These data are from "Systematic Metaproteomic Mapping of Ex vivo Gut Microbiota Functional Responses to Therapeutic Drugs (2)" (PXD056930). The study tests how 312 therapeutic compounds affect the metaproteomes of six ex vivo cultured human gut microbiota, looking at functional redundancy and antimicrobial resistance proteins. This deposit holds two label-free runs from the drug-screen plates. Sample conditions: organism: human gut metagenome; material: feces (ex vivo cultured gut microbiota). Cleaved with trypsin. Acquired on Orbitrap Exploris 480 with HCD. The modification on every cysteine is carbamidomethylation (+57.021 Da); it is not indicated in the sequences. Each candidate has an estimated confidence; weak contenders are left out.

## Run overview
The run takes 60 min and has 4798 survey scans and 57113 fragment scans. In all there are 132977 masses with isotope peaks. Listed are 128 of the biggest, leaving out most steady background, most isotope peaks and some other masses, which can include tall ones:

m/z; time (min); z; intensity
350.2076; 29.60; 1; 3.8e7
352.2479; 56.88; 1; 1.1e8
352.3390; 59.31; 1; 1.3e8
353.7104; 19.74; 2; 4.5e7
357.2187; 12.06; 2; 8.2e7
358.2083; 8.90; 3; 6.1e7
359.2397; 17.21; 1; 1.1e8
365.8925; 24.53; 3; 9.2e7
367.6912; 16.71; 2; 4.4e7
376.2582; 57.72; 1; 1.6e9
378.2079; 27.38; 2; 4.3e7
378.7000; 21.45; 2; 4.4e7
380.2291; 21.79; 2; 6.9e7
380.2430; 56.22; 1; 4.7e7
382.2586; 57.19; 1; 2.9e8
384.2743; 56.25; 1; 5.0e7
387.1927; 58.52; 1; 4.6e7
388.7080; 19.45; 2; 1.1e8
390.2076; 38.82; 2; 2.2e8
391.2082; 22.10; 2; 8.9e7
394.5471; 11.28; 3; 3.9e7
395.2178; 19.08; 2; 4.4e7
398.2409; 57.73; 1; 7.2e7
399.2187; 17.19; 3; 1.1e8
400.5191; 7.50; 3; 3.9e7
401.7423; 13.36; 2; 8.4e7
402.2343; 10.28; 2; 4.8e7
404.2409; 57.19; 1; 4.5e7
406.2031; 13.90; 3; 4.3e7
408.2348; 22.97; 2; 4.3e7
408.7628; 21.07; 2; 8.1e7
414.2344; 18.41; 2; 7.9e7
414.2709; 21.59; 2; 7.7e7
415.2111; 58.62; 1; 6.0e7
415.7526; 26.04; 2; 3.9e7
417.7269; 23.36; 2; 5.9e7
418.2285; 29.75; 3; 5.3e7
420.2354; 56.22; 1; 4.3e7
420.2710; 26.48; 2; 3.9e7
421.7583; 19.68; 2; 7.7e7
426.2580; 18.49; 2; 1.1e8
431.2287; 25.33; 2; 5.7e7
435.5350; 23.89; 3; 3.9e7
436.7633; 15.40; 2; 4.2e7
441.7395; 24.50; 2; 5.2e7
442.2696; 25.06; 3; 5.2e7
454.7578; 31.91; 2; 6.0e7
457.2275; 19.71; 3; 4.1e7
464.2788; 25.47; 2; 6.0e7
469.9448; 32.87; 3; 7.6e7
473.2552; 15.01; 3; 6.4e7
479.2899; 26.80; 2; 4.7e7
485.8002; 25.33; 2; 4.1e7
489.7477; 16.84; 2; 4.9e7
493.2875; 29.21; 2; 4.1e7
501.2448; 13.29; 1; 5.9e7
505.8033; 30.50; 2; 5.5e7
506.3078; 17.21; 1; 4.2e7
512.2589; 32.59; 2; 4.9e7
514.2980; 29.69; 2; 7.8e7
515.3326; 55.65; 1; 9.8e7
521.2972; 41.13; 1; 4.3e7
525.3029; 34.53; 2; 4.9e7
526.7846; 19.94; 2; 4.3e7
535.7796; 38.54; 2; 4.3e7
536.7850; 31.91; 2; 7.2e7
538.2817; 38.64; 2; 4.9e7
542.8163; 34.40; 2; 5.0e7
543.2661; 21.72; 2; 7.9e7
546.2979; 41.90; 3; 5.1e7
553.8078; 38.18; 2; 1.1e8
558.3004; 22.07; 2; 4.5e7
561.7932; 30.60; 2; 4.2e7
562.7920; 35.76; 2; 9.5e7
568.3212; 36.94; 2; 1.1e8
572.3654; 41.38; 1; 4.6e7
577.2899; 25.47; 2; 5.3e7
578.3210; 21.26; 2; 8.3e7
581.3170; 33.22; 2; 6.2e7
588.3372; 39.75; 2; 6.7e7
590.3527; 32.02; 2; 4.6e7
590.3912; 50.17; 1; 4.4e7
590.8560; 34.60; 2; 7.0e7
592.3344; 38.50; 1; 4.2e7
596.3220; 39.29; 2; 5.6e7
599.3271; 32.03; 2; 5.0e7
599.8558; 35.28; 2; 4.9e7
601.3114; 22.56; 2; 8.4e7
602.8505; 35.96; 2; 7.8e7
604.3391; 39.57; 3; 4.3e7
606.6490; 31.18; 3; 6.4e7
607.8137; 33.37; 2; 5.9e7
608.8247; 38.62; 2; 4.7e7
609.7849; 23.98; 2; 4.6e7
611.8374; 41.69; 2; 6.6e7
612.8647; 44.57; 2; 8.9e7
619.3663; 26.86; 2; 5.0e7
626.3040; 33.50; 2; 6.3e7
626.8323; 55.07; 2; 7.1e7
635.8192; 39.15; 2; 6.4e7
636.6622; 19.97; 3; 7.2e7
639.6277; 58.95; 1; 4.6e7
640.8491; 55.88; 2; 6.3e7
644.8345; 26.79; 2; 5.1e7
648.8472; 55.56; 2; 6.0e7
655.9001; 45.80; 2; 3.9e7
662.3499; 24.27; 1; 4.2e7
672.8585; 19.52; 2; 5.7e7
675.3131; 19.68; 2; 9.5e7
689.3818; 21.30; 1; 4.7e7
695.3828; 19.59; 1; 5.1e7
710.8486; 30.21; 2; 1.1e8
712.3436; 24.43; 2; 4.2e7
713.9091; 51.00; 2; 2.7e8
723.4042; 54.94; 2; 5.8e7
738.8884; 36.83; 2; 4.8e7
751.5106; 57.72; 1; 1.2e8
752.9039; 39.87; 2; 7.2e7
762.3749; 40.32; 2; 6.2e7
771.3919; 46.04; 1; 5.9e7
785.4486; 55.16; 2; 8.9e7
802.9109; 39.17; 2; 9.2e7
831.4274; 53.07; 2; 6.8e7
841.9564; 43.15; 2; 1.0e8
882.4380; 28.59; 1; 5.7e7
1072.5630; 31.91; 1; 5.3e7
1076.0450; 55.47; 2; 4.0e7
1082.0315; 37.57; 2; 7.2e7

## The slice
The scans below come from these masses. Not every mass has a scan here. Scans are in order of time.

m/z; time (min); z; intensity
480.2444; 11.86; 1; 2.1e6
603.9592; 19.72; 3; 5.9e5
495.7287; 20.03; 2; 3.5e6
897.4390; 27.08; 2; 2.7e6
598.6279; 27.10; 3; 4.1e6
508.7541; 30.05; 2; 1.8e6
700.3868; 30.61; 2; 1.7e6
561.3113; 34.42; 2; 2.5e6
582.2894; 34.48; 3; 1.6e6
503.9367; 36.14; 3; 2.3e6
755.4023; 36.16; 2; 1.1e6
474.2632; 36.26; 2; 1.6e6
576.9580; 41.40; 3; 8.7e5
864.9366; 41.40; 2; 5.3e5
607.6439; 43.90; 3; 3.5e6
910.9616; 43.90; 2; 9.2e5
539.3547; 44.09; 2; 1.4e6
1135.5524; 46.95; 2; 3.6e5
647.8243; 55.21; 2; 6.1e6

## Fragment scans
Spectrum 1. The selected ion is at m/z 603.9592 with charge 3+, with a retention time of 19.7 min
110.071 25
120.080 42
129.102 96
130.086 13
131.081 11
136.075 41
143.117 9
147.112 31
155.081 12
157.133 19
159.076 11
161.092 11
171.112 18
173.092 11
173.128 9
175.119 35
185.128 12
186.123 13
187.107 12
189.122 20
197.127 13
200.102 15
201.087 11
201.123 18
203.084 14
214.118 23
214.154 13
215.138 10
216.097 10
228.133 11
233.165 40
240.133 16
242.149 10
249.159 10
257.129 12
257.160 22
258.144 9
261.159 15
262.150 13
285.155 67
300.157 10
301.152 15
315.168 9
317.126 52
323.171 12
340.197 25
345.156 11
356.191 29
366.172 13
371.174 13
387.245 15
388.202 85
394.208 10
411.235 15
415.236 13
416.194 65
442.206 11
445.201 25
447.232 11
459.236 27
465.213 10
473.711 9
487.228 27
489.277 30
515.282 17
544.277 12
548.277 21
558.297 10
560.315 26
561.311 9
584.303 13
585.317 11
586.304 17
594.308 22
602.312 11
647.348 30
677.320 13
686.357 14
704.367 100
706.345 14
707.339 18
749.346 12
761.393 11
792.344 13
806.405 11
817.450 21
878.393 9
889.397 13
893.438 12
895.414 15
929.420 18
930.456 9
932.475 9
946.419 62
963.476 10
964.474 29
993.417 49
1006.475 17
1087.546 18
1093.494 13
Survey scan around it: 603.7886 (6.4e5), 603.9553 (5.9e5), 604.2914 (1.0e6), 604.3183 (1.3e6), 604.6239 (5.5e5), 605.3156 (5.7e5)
Candidate: KLDSASM[Oxidation]EDLGSASQVR
Confidence: firm
Peak assignments: y(1) 175.12 | internal GSA 216.10 | y(2)-NH3 257.16 | b(5)++ 258.14 | y(6)-H2O++ 315.17 | b(7)-H2O++ 366.17 | y(4) 489.28 | b(5) 515.28 | y(5) 560.32 | b(6)-H2O 584.30 | b(6) 602.31 | y(6) 647.35 | y(7)-H2O 686.36 | y(7) 704.37 | b(7) 749.35 | y(8) 817.45 | b(8) 878.39 | b(9)-CH4SO 929.42 | y(9) 932.48 | b(9) 993.42

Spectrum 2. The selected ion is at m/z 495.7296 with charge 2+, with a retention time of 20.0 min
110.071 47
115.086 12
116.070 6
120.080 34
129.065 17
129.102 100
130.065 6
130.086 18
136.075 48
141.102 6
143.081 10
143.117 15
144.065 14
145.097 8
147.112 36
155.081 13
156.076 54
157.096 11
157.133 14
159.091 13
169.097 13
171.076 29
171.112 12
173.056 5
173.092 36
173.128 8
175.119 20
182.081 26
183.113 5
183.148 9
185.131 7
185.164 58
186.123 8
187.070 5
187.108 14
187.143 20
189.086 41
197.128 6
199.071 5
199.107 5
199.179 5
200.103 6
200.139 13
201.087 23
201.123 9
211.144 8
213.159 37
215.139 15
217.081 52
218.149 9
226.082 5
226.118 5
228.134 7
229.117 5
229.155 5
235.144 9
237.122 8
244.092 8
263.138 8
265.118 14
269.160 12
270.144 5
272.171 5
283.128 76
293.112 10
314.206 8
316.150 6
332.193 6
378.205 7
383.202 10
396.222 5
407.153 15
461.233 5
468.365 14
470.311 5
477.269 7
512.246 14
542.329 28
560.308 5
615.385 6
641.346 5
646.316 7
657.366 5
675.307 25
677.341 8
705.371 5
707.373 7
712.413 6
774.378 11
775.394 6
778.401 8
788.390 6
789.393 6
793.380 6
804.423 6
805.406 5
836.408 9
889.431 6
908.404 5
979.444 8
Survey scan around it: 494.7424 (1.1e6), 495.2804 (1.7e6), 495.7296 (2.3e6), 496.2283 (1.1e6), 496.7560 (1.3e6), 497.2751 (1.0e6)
Candidate: TDVYENLH
Confidence: firm
Peak assignments: imm(H) 110.07 | imm(Y) 136.08 | y(1) 156.08 | a(2) 189.09 | b(2)-H2O 199.07 | b(2) 217.08 | y(2) 269.16 | b(3) 316.15 | y(3) 383.20 | internal YEN 407.15 | y(4) 512.25 | y(5) 675.31 | y(6) 774.38

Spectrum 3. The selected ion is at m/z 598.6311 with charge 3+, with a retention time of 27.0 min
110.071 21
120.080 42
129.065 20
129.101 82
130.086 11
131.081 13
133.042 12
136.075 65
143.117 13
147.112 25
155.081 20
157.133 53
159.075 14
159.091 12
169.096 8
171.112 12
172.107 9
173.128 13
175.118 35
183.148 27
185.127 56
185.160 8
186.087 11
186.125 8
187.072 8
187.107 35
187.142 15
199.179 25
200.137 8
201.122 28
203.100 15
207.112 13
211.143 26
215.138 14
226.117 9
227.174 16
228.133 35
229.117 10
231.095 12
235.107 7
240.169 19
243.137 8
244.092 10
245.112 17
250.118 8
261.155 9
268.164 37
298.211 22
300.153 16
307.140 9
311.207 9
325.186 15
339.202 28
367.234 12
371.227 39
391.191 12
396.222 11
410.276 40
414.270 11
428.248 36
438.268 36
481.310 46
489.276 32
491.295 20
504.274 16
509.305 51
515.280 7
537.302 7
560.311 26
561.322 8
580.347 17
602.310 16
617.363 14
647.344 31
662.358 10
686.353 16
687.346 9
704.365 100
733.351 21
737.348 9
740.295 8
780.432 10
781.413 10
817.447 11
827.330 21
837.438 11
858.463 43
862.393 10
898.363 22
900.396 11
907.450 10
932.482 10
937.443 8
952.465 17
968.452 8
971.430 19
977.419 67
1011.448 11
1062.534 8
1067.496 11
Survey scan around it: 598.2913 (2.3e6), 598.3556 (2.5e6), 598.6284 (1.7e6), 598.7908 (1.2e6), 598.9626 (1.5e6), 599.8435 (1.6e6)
Against scan 1, this peptide measures about 15.98 Da lighter. Shared peaks include scan 1's b(6), y(1), y(4), y(5), y(6), y(7), y(8) and y(9). Shifted by that mass: scan 1's b(7) to 733.35, b(8) to 862.39, b(9) to 977.42.
Candidate: KLDSASMEDLGSASQVR
Confidence: firm
Peak assignments: y(1) 175.12 | b(3)-H2O 339.20 | y(4) 489.28 | b(5) 515.28 | y(5) 560.31 | b(6) 602.31 | y(6) 647.34 | y(7)-H2O 686.35 | y(7) 704.37 | b(7) 733.35 | y(8) 817.45 | b(8) 862.39 | y(9) 932.48 | b(9) 977.42

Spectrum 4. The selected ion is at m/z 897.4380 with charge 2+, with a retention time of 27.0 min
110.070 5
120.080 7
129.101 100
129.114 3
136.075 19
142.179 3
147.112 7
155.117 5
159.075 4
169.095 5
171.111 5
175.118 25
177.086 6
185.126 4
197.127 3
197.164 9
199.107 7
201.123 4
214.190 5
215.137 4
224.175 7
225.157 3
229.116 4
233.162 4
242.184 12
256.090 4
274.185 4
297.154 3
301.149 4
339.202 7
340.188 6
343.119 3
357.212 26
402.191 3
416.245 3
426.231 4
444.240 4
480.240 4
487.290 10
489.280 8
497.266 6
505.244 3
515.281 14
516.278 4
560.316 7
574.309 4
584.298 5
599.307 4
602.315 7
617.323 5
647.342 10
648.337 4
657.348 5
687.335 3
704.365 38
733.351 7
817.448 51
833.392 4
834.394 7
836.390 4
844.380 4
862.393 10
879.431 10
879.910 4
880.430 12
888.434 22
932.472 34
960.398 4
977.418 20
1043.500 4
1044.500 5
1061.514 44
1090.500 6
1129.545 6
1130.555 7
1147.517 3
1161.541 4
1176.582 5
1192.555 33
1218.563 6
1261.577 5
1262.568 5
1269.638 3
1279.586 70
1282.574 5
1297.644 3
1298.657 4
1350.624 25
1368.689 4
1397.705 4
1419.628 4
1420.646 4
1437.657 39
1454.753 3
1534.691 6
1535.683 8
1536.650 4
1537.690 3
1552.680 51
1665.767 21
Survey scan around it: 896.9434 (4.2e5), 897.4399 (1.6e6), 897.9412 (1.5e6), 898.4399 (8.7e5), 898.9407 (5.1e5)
Same neutral mass as scan 3, at another charge and at about the same time. Shared peaks include scan 3's b(9), y(1), y(4), y(5), y(6), y(7), y(8) and y(9).
Candidate: KLDSASMEDLGSASQVR
Confidence: firm
Peak assignments: imm(R) 129.11 | internal SA 159.08 | internal LG 171.11 | y(1) 175.12 | internal LD-CO 201.12 | a(2) 214.19 | b(2)-H2O 224.18 | b(2)-NH3 225.16 | internal LD 229.12 | b(2) 242.18 | y(2) 274.19 | b(3)-H2O 339.20 | b(3)-NH3 340.19 | b(3) 357.21 | a(4) 416.25 | b(4)-H2O 426.23 | b(4) 444.24 | y(4) 489.28 | b(5)-H2O 497.27 | b(5) 515.28 | y(5) 560.32 | b(6)-H2O 584.30 | b(6) 602.32 | y(6) 647.34 | y(7)-NH3 687.34 | y(7) 704.37 | b(7) 733.35 | y(8) 817.45 | y(16)++ 833.39 | a(8) 834.39 | b(8)-H2O 844.38 | b(8) 862.39 | parent-H2O++ 888.43 | y(9) 932.47 | b(9)-NH3 960.40 | b(9) 977.42 | y(10)-H2O 1043.50 | y(10) 1061.51 | b(10) 1090.50 | b(11) 1147.52 | y(11) 1192.56 | y(12)-H2O 1261.58 | y(12)-NH3 1262.57 | y(12) 1279.59 | y(13) 1350.62 | y(14) 1437.66 | y(15) 1552.68 | y(16) 1665.77

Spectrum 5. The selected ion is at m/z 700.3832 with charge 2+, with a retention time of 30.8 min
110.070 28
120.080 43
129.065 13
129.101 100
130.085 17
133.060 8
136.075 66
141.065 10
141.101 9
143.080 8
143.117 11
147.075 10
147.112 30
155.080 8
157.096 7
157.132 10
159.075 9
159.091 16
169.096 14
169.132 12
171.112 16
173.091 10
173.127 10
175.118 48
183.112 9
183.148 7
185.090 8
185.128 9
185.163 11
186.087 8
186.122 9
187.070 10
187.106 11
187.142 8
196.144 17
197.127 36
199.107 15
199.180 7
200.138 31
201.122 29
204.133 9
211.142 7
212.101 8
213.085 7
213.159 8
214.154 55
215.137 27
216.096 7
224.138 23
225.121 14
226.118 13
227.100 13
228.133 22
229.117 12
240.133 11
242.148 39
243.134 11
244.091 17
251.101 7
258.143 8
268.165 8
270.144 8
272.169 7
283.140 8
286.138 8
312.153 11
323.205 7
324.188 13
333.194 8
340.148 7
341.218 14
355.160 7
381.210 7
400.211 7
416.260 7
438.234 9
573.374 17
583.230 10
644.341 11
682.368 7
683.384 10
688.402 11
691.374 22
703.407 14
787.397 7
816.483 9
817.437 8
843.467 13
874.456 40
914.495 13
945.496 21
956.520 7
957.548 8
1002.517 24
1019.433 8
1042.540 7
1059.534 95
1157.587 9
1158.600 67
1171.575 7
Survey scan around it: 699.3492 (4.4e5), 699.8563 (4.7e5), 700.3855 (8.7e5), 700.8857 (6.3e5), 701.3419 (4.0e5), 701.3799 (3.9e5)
Candidate: QLVGGAGEDTILAR
Confidence: firm
Peak assignments: y(1) 175.12 | internal GGA 186.09 | a(2) 214.15 | b(2)-H2O 224.14 | b(2)-NH3 225.12 | b(2) 242.15 | b(3)-H2O 323.21 | b(3)-NH3 324.19 | b(3) 341.22 | b(4)-NH3 381.21 | y(7)-H2O++ 400.21 | b(5)-NH3 438.23 | y(5) 573.37 | y(6) 688.40 | parent-H2O++ 691.37 | y(7) 817.44 | y(8) 874.46 | y(9) 945.50 | y(10) 1002.52 | y(11) 1059.53 | y(12) 1158.60

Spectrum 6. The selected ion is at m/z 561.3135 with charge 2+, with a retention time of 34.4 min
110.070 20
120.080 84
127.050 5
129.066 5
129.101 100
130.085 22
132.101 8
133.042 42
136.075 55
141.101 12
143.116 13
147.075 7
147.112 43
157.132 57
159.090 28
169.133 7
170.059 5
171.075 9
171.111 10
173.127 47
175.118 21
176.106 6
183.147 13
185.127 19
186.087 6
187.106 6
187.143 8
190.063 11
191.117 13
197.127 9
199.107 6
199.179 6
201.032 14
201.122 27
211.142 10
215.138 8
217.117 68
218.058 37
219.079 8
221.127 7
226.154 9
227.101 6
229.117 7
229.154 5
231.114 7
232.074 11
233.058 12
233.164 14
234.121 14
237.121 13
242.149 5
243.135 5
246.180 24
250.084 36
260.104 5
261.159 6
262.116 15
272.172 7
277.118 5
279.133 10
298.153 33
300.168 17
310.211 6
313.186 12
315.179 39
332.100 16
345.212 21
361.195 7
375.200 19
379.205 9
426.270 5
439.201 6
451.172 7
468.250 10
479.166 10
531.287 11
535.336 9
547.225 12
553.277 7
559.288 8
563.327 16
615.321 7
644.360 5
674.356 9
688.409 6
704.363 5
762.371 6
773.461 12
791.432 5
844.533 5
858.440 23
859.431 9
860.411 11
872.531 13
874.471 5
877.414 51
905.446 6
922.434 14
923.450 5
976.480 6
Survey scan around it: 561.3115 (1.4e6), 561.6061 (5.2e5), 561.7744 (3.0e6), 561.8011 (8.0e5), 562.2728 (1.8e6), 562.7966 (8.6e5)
Candidate: ALQLHPLVCA
Confidence: tentative
Other candidates: AIQLHPLVCA (speculative)
Peak assignments, taking the likeliest candidate: imm(H) 110.07 | imm(C(cam)) 133.04 | a(2) 157.13 | b(2) 185.13 | y(2)-H2O 232.07 | y(2) 250.08 | b(3) 313.19 | b(4) 426.27 | a(5) 535.34 | y(5) 559.29 | b(5) 563.33 | b(7) 773.46 | a(8) 844.53 | b(8) 872.53

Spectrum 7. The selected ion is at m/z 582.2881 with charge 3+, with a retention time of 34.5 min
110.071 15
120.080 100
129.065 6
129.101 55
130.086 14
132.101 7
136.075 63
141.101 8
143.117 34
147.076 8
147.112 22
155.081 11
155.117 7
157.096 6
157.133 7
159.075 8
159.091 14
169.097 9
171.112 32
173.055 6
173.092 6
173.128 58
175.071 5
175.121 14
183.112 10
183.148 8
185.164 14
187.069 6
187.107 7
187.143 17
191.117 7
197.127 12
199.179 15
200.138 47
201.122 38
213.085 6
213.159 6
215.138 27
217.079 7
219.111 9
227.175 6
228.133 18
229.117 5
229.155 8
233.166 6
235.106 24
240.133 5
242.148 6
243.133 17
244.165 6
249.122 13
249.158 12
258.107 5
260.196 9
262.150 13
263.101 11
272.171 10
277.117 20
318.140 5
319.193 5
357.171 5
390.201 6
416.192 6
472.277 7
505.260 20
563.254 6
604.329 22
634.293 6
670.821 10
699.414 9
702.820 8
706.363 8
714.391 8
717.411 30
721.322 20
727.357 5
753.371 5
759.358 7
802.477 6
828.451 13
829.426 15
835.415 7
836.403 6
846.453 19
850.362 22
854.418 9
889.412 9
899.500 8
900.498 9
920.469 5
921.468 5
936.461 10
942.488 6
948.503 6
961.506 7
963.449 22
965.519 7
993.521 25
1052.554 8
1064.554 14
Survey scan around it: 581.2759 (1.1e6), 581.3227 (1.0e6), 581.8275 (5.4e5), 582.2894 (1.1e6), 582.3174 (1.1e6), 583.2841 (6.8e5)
Candidate: NIIGEM[Oxidation]ELDHTLTSR
Confidence: good
Peak assignments: imm(H) 110.07 | y(1) 175.12 | a(2) 200.14 | b(2) 228.13 | y(2) 262.15 | y(12)-CH4SO++ 670.82 | y(12)++ 702.82 | y(6) 714.39 | y(13)++ 759.36 | y(7) 829.43 | y(8) 942.49

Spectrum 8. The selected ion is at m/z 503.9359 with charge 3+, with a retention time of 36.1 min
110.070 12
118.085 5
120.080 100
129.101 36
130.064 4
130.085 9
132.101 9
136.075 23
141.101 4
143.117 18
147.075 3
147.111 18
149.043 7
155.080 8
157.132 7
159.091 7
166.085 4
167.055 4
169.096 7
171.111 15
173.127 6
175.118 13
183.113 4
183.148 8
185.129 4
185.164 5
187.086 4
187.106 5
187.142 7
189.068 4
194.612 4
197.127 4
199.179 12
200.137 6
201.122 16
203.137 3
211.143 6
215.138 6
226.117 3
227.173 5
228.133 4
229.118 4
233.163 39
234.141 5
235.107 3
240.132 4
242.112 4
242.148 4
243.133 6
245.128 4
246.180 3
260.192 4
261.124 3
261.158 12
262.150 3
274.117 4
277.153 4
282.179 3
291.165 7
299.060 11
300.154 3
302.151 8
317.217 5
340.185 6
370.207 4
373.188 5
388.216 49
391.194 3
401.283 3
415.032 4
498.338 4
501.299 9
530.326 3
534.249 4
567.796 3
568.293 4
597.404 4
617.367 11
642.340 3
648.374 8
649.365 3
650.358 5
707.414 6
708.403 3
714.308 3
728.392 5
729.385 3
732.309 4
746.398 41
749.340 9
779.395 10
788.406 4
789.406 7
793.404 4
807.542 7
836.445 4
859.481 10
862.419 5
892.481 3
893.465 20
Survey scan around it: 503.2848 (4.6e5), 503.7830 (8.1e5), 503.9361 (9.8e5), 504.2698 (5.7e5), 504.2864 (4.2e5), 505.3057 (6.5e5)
Candidate: KEFETNLFIPGSK
Confidence: firm
Peak assignments: imm(F) 120.08 | y(1)-H2O 129.10 | y(1)-NH3 130.09 | y(1) 147.11 | y(4)++ 194.61 | y(2) 234.14 | b(2)-H2O 240.13 | internal PGS 242.11 | y(5)-H2O++ 242.15 | y(3) 291.17 | y(4)-H2O 370.21 | y(4) 388.22 | y(5) 501.30 | b(4) 534.25 | y(6) 648.37 | b(6)-NH3 732.31 | b(6) 749.34 | b(7) 862.42

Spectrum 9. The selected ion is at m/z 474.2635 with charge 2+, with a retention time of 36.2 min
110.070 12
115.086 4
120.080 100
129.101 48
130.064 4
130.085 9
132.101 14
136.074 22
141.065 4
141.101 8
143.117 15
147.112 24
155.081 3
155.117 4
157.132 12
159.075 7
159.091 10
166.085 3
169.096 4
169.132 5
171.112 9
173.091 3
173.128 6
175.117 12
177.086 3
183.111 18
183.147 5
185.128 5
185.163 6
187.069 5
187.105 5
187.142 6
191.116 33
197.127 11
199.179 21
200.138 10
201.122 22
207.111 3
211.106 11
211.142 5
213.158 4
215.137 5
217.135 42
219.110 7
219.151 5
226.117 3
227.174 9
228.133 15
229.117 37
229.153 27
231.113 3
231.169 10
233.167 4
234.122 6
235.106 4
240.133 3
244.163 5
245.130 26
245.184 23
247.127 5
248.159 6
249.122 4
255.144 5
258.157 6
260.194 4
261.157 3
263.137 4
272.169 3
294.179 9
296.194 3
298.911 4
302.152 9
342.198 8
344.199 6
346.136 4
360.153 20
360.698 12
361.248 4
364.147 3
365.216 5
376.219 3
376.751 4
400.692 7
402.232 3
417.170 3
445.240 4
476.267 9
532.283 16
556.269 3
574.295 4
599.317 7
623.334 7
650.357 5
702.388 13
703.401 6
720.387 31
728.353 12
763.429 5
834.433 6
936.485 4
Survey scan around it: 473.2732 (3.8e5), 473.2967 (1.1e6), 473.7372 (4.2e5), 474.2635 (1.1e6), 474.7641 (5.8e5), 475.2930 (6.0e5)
Candidate: INPFDLTK
Confidence: firm
Peak assignments: imm(F) 120.08 | y(1)-H2O 129.10 | y(1)-NH3 130.09 | y(1) 147.11 | a(2) 200.14 | b(2)-NH3 211.11 | b(2) 228.13 | y(2) 248.16 | internal PFD 360.15 | y(6)++ 360.70 | y(4) 476.27 | y(5) 623.33 | y(6) 720.39 | y(7) 834.43

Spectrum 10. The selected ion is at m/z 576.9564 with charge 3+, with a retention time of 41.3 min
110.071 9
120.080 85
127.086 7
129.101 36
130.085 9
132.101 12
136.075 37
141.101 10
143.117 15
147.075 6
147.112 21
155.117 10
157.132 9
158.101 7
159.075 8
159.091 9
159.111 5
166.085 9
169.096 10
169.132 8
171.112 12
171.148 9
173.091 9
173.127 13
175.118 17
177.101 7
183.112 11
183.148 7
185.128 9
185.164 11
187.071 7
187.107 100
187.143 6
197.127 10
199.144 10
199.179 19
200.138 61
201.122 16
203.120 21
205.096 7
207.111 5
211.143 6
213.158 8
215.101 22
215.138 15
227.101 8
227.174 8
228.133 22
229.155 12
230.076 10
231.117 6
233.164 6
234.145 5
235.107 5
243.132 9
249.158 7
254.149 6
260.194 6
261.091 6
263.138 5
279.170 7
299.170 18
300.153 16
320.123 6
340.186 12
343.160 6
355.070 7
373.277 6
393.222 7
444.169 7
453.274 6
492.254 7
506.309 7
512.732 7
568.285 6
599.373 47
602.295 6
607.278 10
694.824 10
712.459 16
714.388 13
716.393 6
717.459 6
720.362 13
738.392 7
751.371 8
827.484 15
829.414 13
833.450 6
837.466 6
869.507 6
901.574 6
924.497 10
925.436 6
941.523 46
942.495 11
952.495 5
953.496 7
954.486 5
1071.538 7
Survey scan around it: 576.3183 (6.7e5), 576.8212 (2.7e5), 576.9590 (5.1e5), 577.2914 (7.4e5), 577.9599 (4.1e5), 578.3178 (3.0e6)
Relative to scan 7, this peptide measures about 16.00 Da lighter. Shared peaks include scan 7's b(2), y(1), y(6), y(7) and y(8). Moved by the same mass, divided by the ion's charge: that scan's y(12)++ to 694.82, y(13)++ to 751.37.
Candidate: NIIGEMELDHTLTSR
Confidence: good
Peak assignments: imm(H) 110.07 | y(1) 175.12 | a(2) 200.14 | b(2) 228.13 | y(12)++ 694.82 | y(6) 714.39 | y(13)++ 751.37 | y(7) 829.41 | y(8) 942.50 | y(9) 1071.54

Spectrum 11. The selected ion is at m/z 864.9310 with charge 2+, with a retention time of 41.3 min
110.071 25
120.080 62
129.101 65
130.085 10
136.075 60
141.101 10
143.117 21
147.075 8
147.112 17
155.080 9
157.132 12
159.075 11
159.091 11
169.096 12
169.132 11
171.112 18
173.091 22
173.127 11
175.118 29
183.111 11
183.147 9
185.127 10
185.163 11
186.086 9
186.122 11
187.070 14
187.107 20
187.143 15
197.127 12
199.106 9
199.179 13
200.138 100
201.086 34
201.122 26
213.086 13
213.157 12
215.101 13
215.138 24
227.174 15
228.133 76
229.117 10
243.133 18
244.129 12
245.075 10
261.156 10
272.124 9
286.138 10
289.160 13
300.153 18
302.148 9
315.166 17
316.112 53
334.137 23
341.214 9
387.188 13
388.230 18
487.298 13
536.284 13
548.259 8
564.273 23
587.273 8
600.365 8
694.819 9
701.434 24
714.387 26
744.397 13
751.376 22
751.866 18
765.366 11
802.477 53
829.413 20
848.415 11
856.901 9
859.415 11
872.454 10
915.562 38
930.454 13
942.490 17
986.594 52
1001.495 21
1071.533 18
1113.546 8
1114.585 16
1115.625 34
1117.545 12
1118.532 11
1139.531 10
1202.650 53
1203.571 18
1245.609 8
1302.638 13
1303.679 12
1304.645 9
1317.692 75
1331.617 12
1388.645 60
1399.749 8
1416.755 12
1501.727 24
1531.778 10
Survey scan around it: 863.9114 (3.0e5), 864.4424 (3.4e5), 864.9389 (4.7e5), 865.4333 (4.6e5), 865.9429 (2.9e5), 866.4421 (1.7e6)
The same neutral mass as scan 10, at another charge and at about the same time. Recurring here: that scan's b(2), y(1), y(6), y(7), y(8), y(9), y(12)++ and y(13)++.
Candidate: NIIGEMELDHTLTSR
Confidence: firm
Peak assignments: imm(H) 110.07 | y(1) 175.12 | a(2) 200.14 | b(2) 228.13 | internal IGE 300.15 | b(3) 341.21 | y(9)++ 536.28 | y(12)++ 694.82 | y(6) 714.39 | y(13)++ 751.38 | y(7) 829.41 | y(8) 942.49 | y(9) 1071.53 | y(11) 1331.62 | y(12) 1388.65 | y(13) 1501.73

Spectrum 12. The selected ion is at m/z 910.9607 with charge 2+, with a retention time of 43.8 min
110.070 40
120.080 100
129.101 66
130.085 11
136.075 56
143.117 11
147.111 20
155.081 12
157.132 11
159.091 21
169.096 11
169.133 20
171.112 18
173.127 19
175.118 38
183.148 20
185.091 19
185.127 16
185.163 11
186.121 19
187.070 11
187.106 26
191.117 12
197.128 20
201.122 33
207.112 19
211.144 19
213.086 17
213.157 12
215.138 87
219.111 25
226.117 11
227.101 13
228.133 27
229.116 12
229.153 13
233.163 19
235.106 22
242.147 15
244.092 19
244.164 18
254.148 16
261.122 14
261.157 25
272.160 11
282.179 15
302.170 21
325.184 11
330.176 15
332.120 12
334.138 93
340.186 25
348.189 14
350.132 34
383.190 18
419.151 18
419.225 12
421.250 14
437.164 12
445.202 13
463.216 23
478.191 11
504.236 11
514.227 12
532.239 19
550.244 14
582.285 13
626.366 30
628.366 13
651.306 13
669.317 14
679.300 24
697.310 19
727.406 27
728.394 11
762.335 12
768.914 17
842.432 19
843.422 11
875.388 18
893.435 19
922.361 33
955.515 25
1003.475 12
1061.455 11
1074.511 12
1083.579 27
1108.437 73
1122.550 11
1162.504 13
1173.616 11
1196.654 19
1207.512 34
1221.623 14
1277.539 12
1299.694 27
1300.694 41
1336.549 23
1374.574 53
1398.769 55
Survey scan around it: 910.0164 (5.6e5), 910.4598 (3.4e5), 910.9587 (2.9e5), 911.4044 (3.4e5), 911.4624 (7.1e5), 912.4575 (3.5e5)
Candidate: SFQDFLQLDTPPEKR
Confidence: firm
Peak assignments: imm(F) 120.08 | y(1) 175.12 | a(2) 207.11 | b(2) 235.11 | b(4) 478.19 | y(6) 727.41 | y(7) 842.43 | y(8) 955.52 | y(9) 1083.58 | y(10) 1196.65

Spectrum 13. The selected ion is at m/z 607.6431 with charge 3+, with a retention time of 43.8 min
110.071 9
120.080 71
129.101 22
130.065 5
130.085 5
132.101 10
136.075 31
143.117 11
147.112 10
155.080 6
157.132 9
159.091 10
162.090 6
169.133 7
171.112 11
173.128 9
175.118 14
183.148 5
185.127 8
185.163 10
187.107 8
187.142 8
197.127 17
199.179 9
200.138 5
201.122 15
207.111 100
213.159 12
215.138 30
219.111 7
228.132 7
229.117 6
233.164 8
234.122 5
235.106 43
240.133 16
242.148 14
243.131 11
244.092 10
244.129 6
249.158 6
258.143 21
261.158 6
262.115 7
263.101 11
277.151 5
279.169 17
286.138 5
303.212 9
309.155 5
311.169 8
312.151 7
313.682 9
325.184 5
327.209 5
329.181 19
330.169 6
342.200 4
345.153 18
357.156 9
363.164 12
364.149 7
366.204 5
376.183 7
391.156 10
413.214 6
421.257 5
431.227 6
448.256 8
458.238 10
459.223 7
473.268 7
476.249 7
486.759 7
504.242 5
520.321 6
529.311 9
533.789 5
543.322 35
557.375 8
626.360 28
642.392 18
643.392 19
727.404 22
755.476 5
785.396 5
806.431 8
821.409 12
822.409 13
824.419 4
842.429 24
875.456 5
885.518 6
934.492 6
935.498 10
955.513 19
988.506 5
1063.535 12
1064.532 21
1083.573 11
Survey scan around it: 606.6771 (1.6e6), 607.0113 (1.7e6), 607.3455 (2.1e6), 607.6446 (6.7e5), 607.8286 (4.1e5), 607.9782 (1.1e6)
Same neutral mass as scan 12, at another charge and at about the same time. The peaks in common include scan 12's b(2), y(1), y(6), y(7), y(8) and y(9).
Candidate: SFQDFLQLDTPPEKR
Confidence: firm
Peak assignments: imm(F) 120.08 | y(1) 175.12 | a(2) 207.11 | b(2) 235.11 | y(2) 303.21 | y(5)++ 313.68 | b(3)-H2O 345.15 | b(3) 363.16 | internal DFL 376.18 | internal FQD 391.16 | internal QDFL 504.24 | y(4) 529.31 | y(5) 626.36 | y(6) 727.40 | y(13)-NH3++ 785.40 | y(7)-H2O 824.42 | y(7) 842.43 | y(8) 955.51 | y(9) 1083.57

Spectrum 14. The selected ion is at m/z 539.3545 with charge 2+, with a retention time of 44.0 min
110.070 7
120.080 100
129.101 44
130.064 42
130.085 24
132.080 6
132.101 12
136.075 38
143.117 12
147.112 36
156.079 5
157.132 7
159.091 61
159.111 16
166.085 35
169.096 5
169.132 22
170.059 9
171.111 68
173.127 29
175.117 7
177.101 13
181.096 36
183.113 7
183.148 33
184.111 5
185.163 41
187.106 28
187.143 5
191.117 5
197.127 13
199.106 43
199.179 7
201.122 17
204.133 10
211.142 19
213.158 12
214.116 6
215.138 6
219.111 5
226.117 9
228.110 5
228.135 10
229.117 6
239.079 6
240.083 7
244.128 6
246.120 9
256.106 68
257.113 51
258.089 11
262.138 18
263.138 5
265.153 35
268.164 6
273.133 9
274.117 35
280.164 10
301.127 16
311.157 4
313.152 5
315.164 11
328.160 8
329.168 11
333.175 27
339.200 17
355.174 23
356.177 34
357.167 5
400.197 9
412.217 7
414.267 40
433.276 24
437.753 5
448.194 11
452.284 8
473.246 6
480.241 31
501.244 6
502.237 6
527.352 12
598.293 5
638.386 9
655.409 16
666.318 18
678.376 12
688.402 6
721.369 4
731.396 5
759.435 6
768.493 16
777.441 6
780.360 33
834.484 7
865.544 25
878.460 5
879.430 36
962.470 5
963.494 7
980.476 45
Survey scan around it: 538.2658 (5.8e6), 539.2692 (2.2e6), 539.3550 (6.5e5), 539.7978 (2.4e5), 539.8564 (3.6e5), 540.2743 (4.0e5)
Candidate: VLPLQLPLGK
Confidence: firm
Peak assignments: y(1)-H2O 129.10 | y(1)-NH3 130.09 | y(1) 147.11 | a(2) 185.16 | y(2)-NH3 187.11 | y(2) 204.13 | b(2) 213.16 | y(4) 414.27 | y(8)++ 433.28 | y(5) 527.35 | y(6)-NH3 638.39 | y(6) 655.41 | y(7) 768.49 | y(8) 865.54

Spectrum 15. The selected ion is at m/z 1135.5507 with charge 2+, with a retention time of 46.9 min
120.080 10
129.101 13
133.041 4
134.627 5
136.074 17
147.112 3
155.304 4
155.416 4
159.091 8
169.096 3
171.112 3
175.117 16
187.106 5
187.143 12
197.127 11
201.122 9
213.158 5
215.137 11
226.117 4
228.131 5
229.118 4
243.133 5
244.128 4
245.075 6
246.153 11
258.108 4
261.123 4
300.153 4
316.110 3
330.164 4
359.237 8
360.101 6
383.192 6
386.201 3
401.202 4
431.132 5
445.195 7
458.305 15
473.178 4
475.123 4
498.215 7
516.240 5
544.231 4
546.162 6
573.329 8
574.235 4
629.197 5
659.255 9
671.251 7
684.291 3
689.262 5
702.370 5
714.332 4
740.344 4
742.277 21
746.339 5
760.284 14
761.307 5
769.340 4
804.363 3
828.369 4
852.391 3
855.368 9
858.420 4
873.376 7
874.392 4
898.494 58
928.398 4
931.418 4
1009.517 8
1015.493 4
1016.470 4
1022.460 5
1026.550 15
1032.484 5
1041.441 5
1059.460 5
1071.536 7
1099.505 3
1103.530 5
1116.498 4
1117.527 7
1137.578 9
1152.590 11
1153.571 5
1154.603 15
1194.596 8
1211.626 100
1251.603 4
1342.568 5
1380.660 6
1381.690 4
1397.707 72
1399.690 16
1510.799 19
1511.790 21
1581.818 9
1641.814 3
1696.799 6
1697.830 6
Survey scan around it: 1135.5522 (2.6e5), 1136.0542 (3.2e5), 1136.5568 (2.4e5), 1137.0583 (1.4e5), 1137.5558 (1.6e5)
Candidate: TLDDEDALWGQQPVEDVIAR
Confidence: firm
Peak assignments: imm(W) 159.09 | y(1) 175.12 | a(2) 187.14 | b(2)-H2O 197.13 | internal LD-CO 201.12 | internal VI 213.16 | b(2) 215.14 | internal QP 226.12 | internal LD 229.12 | internal DE 245.08 | y(2) 246.15 | internal DAL 300.15 | internal EDA 316.11 | b(3) 330.16 | y(3) 359.24 | internal DDE 360.10 | b(4) 445.20 | y(4) 458.31 | y(5) 573.33 | b(5) 574.24 | b(6)-H2O 671.25 | b(6) 689.26 | y(6) 702.37 | b(7)-H2O 742.28 | b(7) 760.28 | b(8)-H2O 855.37 | b(8) 873.38 | y(8) 898.49 | y(9)-NH3 1009.52 | y(9) 1026.55 | b(9)-H2O 1041.44 | b(9) 1059.46 | b(10) 1116.50 | y(10)-NH3 1137.58 | y(10) 1154.60 | y(11)-NH3 1194.60 | y(11) 1211.63 | y(12)-NH3 1380.66 | y(12) 1397.71 | y(13) 1510.80 | y(13) isotope 1511.79 | y(14) 1581.82

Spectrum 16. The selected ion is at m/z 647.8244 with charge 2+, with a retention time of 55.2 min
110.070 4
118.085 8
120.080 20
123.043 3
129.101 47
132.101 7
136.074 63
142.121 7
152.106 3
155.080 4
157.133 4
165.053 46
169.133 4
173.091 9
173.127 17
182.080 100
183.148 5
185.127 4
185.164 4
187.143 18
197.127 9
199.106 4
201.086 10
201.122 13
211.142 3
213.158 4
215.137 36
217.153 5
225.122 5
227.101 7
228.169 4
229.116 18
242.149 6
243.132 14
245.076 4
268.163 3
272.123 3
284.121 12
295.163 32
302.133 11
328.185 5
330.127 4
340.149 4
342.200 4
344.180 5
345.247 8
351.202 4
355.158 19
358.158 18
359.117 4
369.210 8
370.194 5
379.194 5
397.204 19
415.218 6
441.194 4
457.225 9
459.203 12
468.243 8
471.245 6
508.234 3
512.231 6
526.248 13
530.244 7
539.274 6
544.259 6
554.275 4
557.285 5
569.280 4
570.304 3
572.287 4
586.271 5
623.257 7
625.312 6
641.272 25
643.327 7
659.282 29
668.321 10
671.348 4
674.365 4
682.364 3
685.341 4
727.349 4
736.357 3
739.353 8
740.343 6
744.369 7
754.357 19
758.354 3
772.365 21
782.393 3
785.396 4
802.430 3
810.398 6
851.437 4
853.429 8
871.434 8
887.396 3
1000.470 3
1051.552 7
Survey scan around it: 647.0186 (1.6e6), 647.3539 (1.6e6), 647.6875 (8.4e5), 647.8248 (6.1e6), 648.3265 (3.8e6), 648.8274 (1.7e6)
Candidate: EATLEDIVELY
Confidence: firm
Peak assignments: imm(Y) 136.07 | a(2) 173.09 | y(1) 182.08 | b(2) 201.09 | b(3)-H2O 284.12 | y(2) 295.16 | b(3) 302.13 | internal DIV 328.19 | internal LED-H2O 340.15 | internal IVE 342.20 | internal TLE 344.18 | internal LED 358.16 | b(4)-H2O 397.20 | b(4) 415.22 | internal EDIV 457.23 | internal TLED 459.20 | internal LEDI 471.25 | b(5)-H2O 526.25 | b(5) 544.26 | b(6)-H2O 641.27 | b(6) 659.28 | a(7) 744.37 | b(7)-H2O 754.36 | b(7) 772.37 | b(8)-H2O 853.43 | b(8) 871.43 | b(9) 1000.47

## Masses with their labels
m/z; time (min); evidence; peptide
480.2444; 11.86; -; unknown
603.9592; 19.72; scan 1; KLDSASM[Oxidation]EDLGSASQVR
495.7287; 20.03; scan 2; TDVYENLH
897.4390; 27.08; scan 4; KLDSASMEDLGSASQVR
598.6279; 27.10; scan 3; KLDSASMEDLGSASQVR
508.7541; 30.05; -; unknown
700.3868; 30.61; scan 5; QLVGGAGEDTILAR
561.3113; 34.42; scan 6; ALQLHPLVCA (uncertain)
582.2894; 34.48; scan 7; NIIGEM[Oxidation]ELDHTLTSR
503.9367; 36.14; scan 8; KEFETNLFIPGSK
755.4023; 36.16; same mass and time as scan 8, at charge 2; KEFETNLFIPGSK
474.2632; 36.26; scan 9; INPFDLTK
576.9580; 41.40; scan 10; NIIGEMELDHTLTSR
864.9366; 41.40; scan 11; NIIGEMELDHTLTSR
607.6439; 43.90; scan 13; SFQDFLQLDTPPEKR
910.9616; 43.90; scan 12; SFQDFLQLDTPPEKR
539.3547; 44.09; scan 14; VLPLQLPLGK
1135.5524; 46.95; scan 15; TLDDEDALWGQQPVEDVIAR
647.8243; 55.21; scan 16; EATLEDIVELY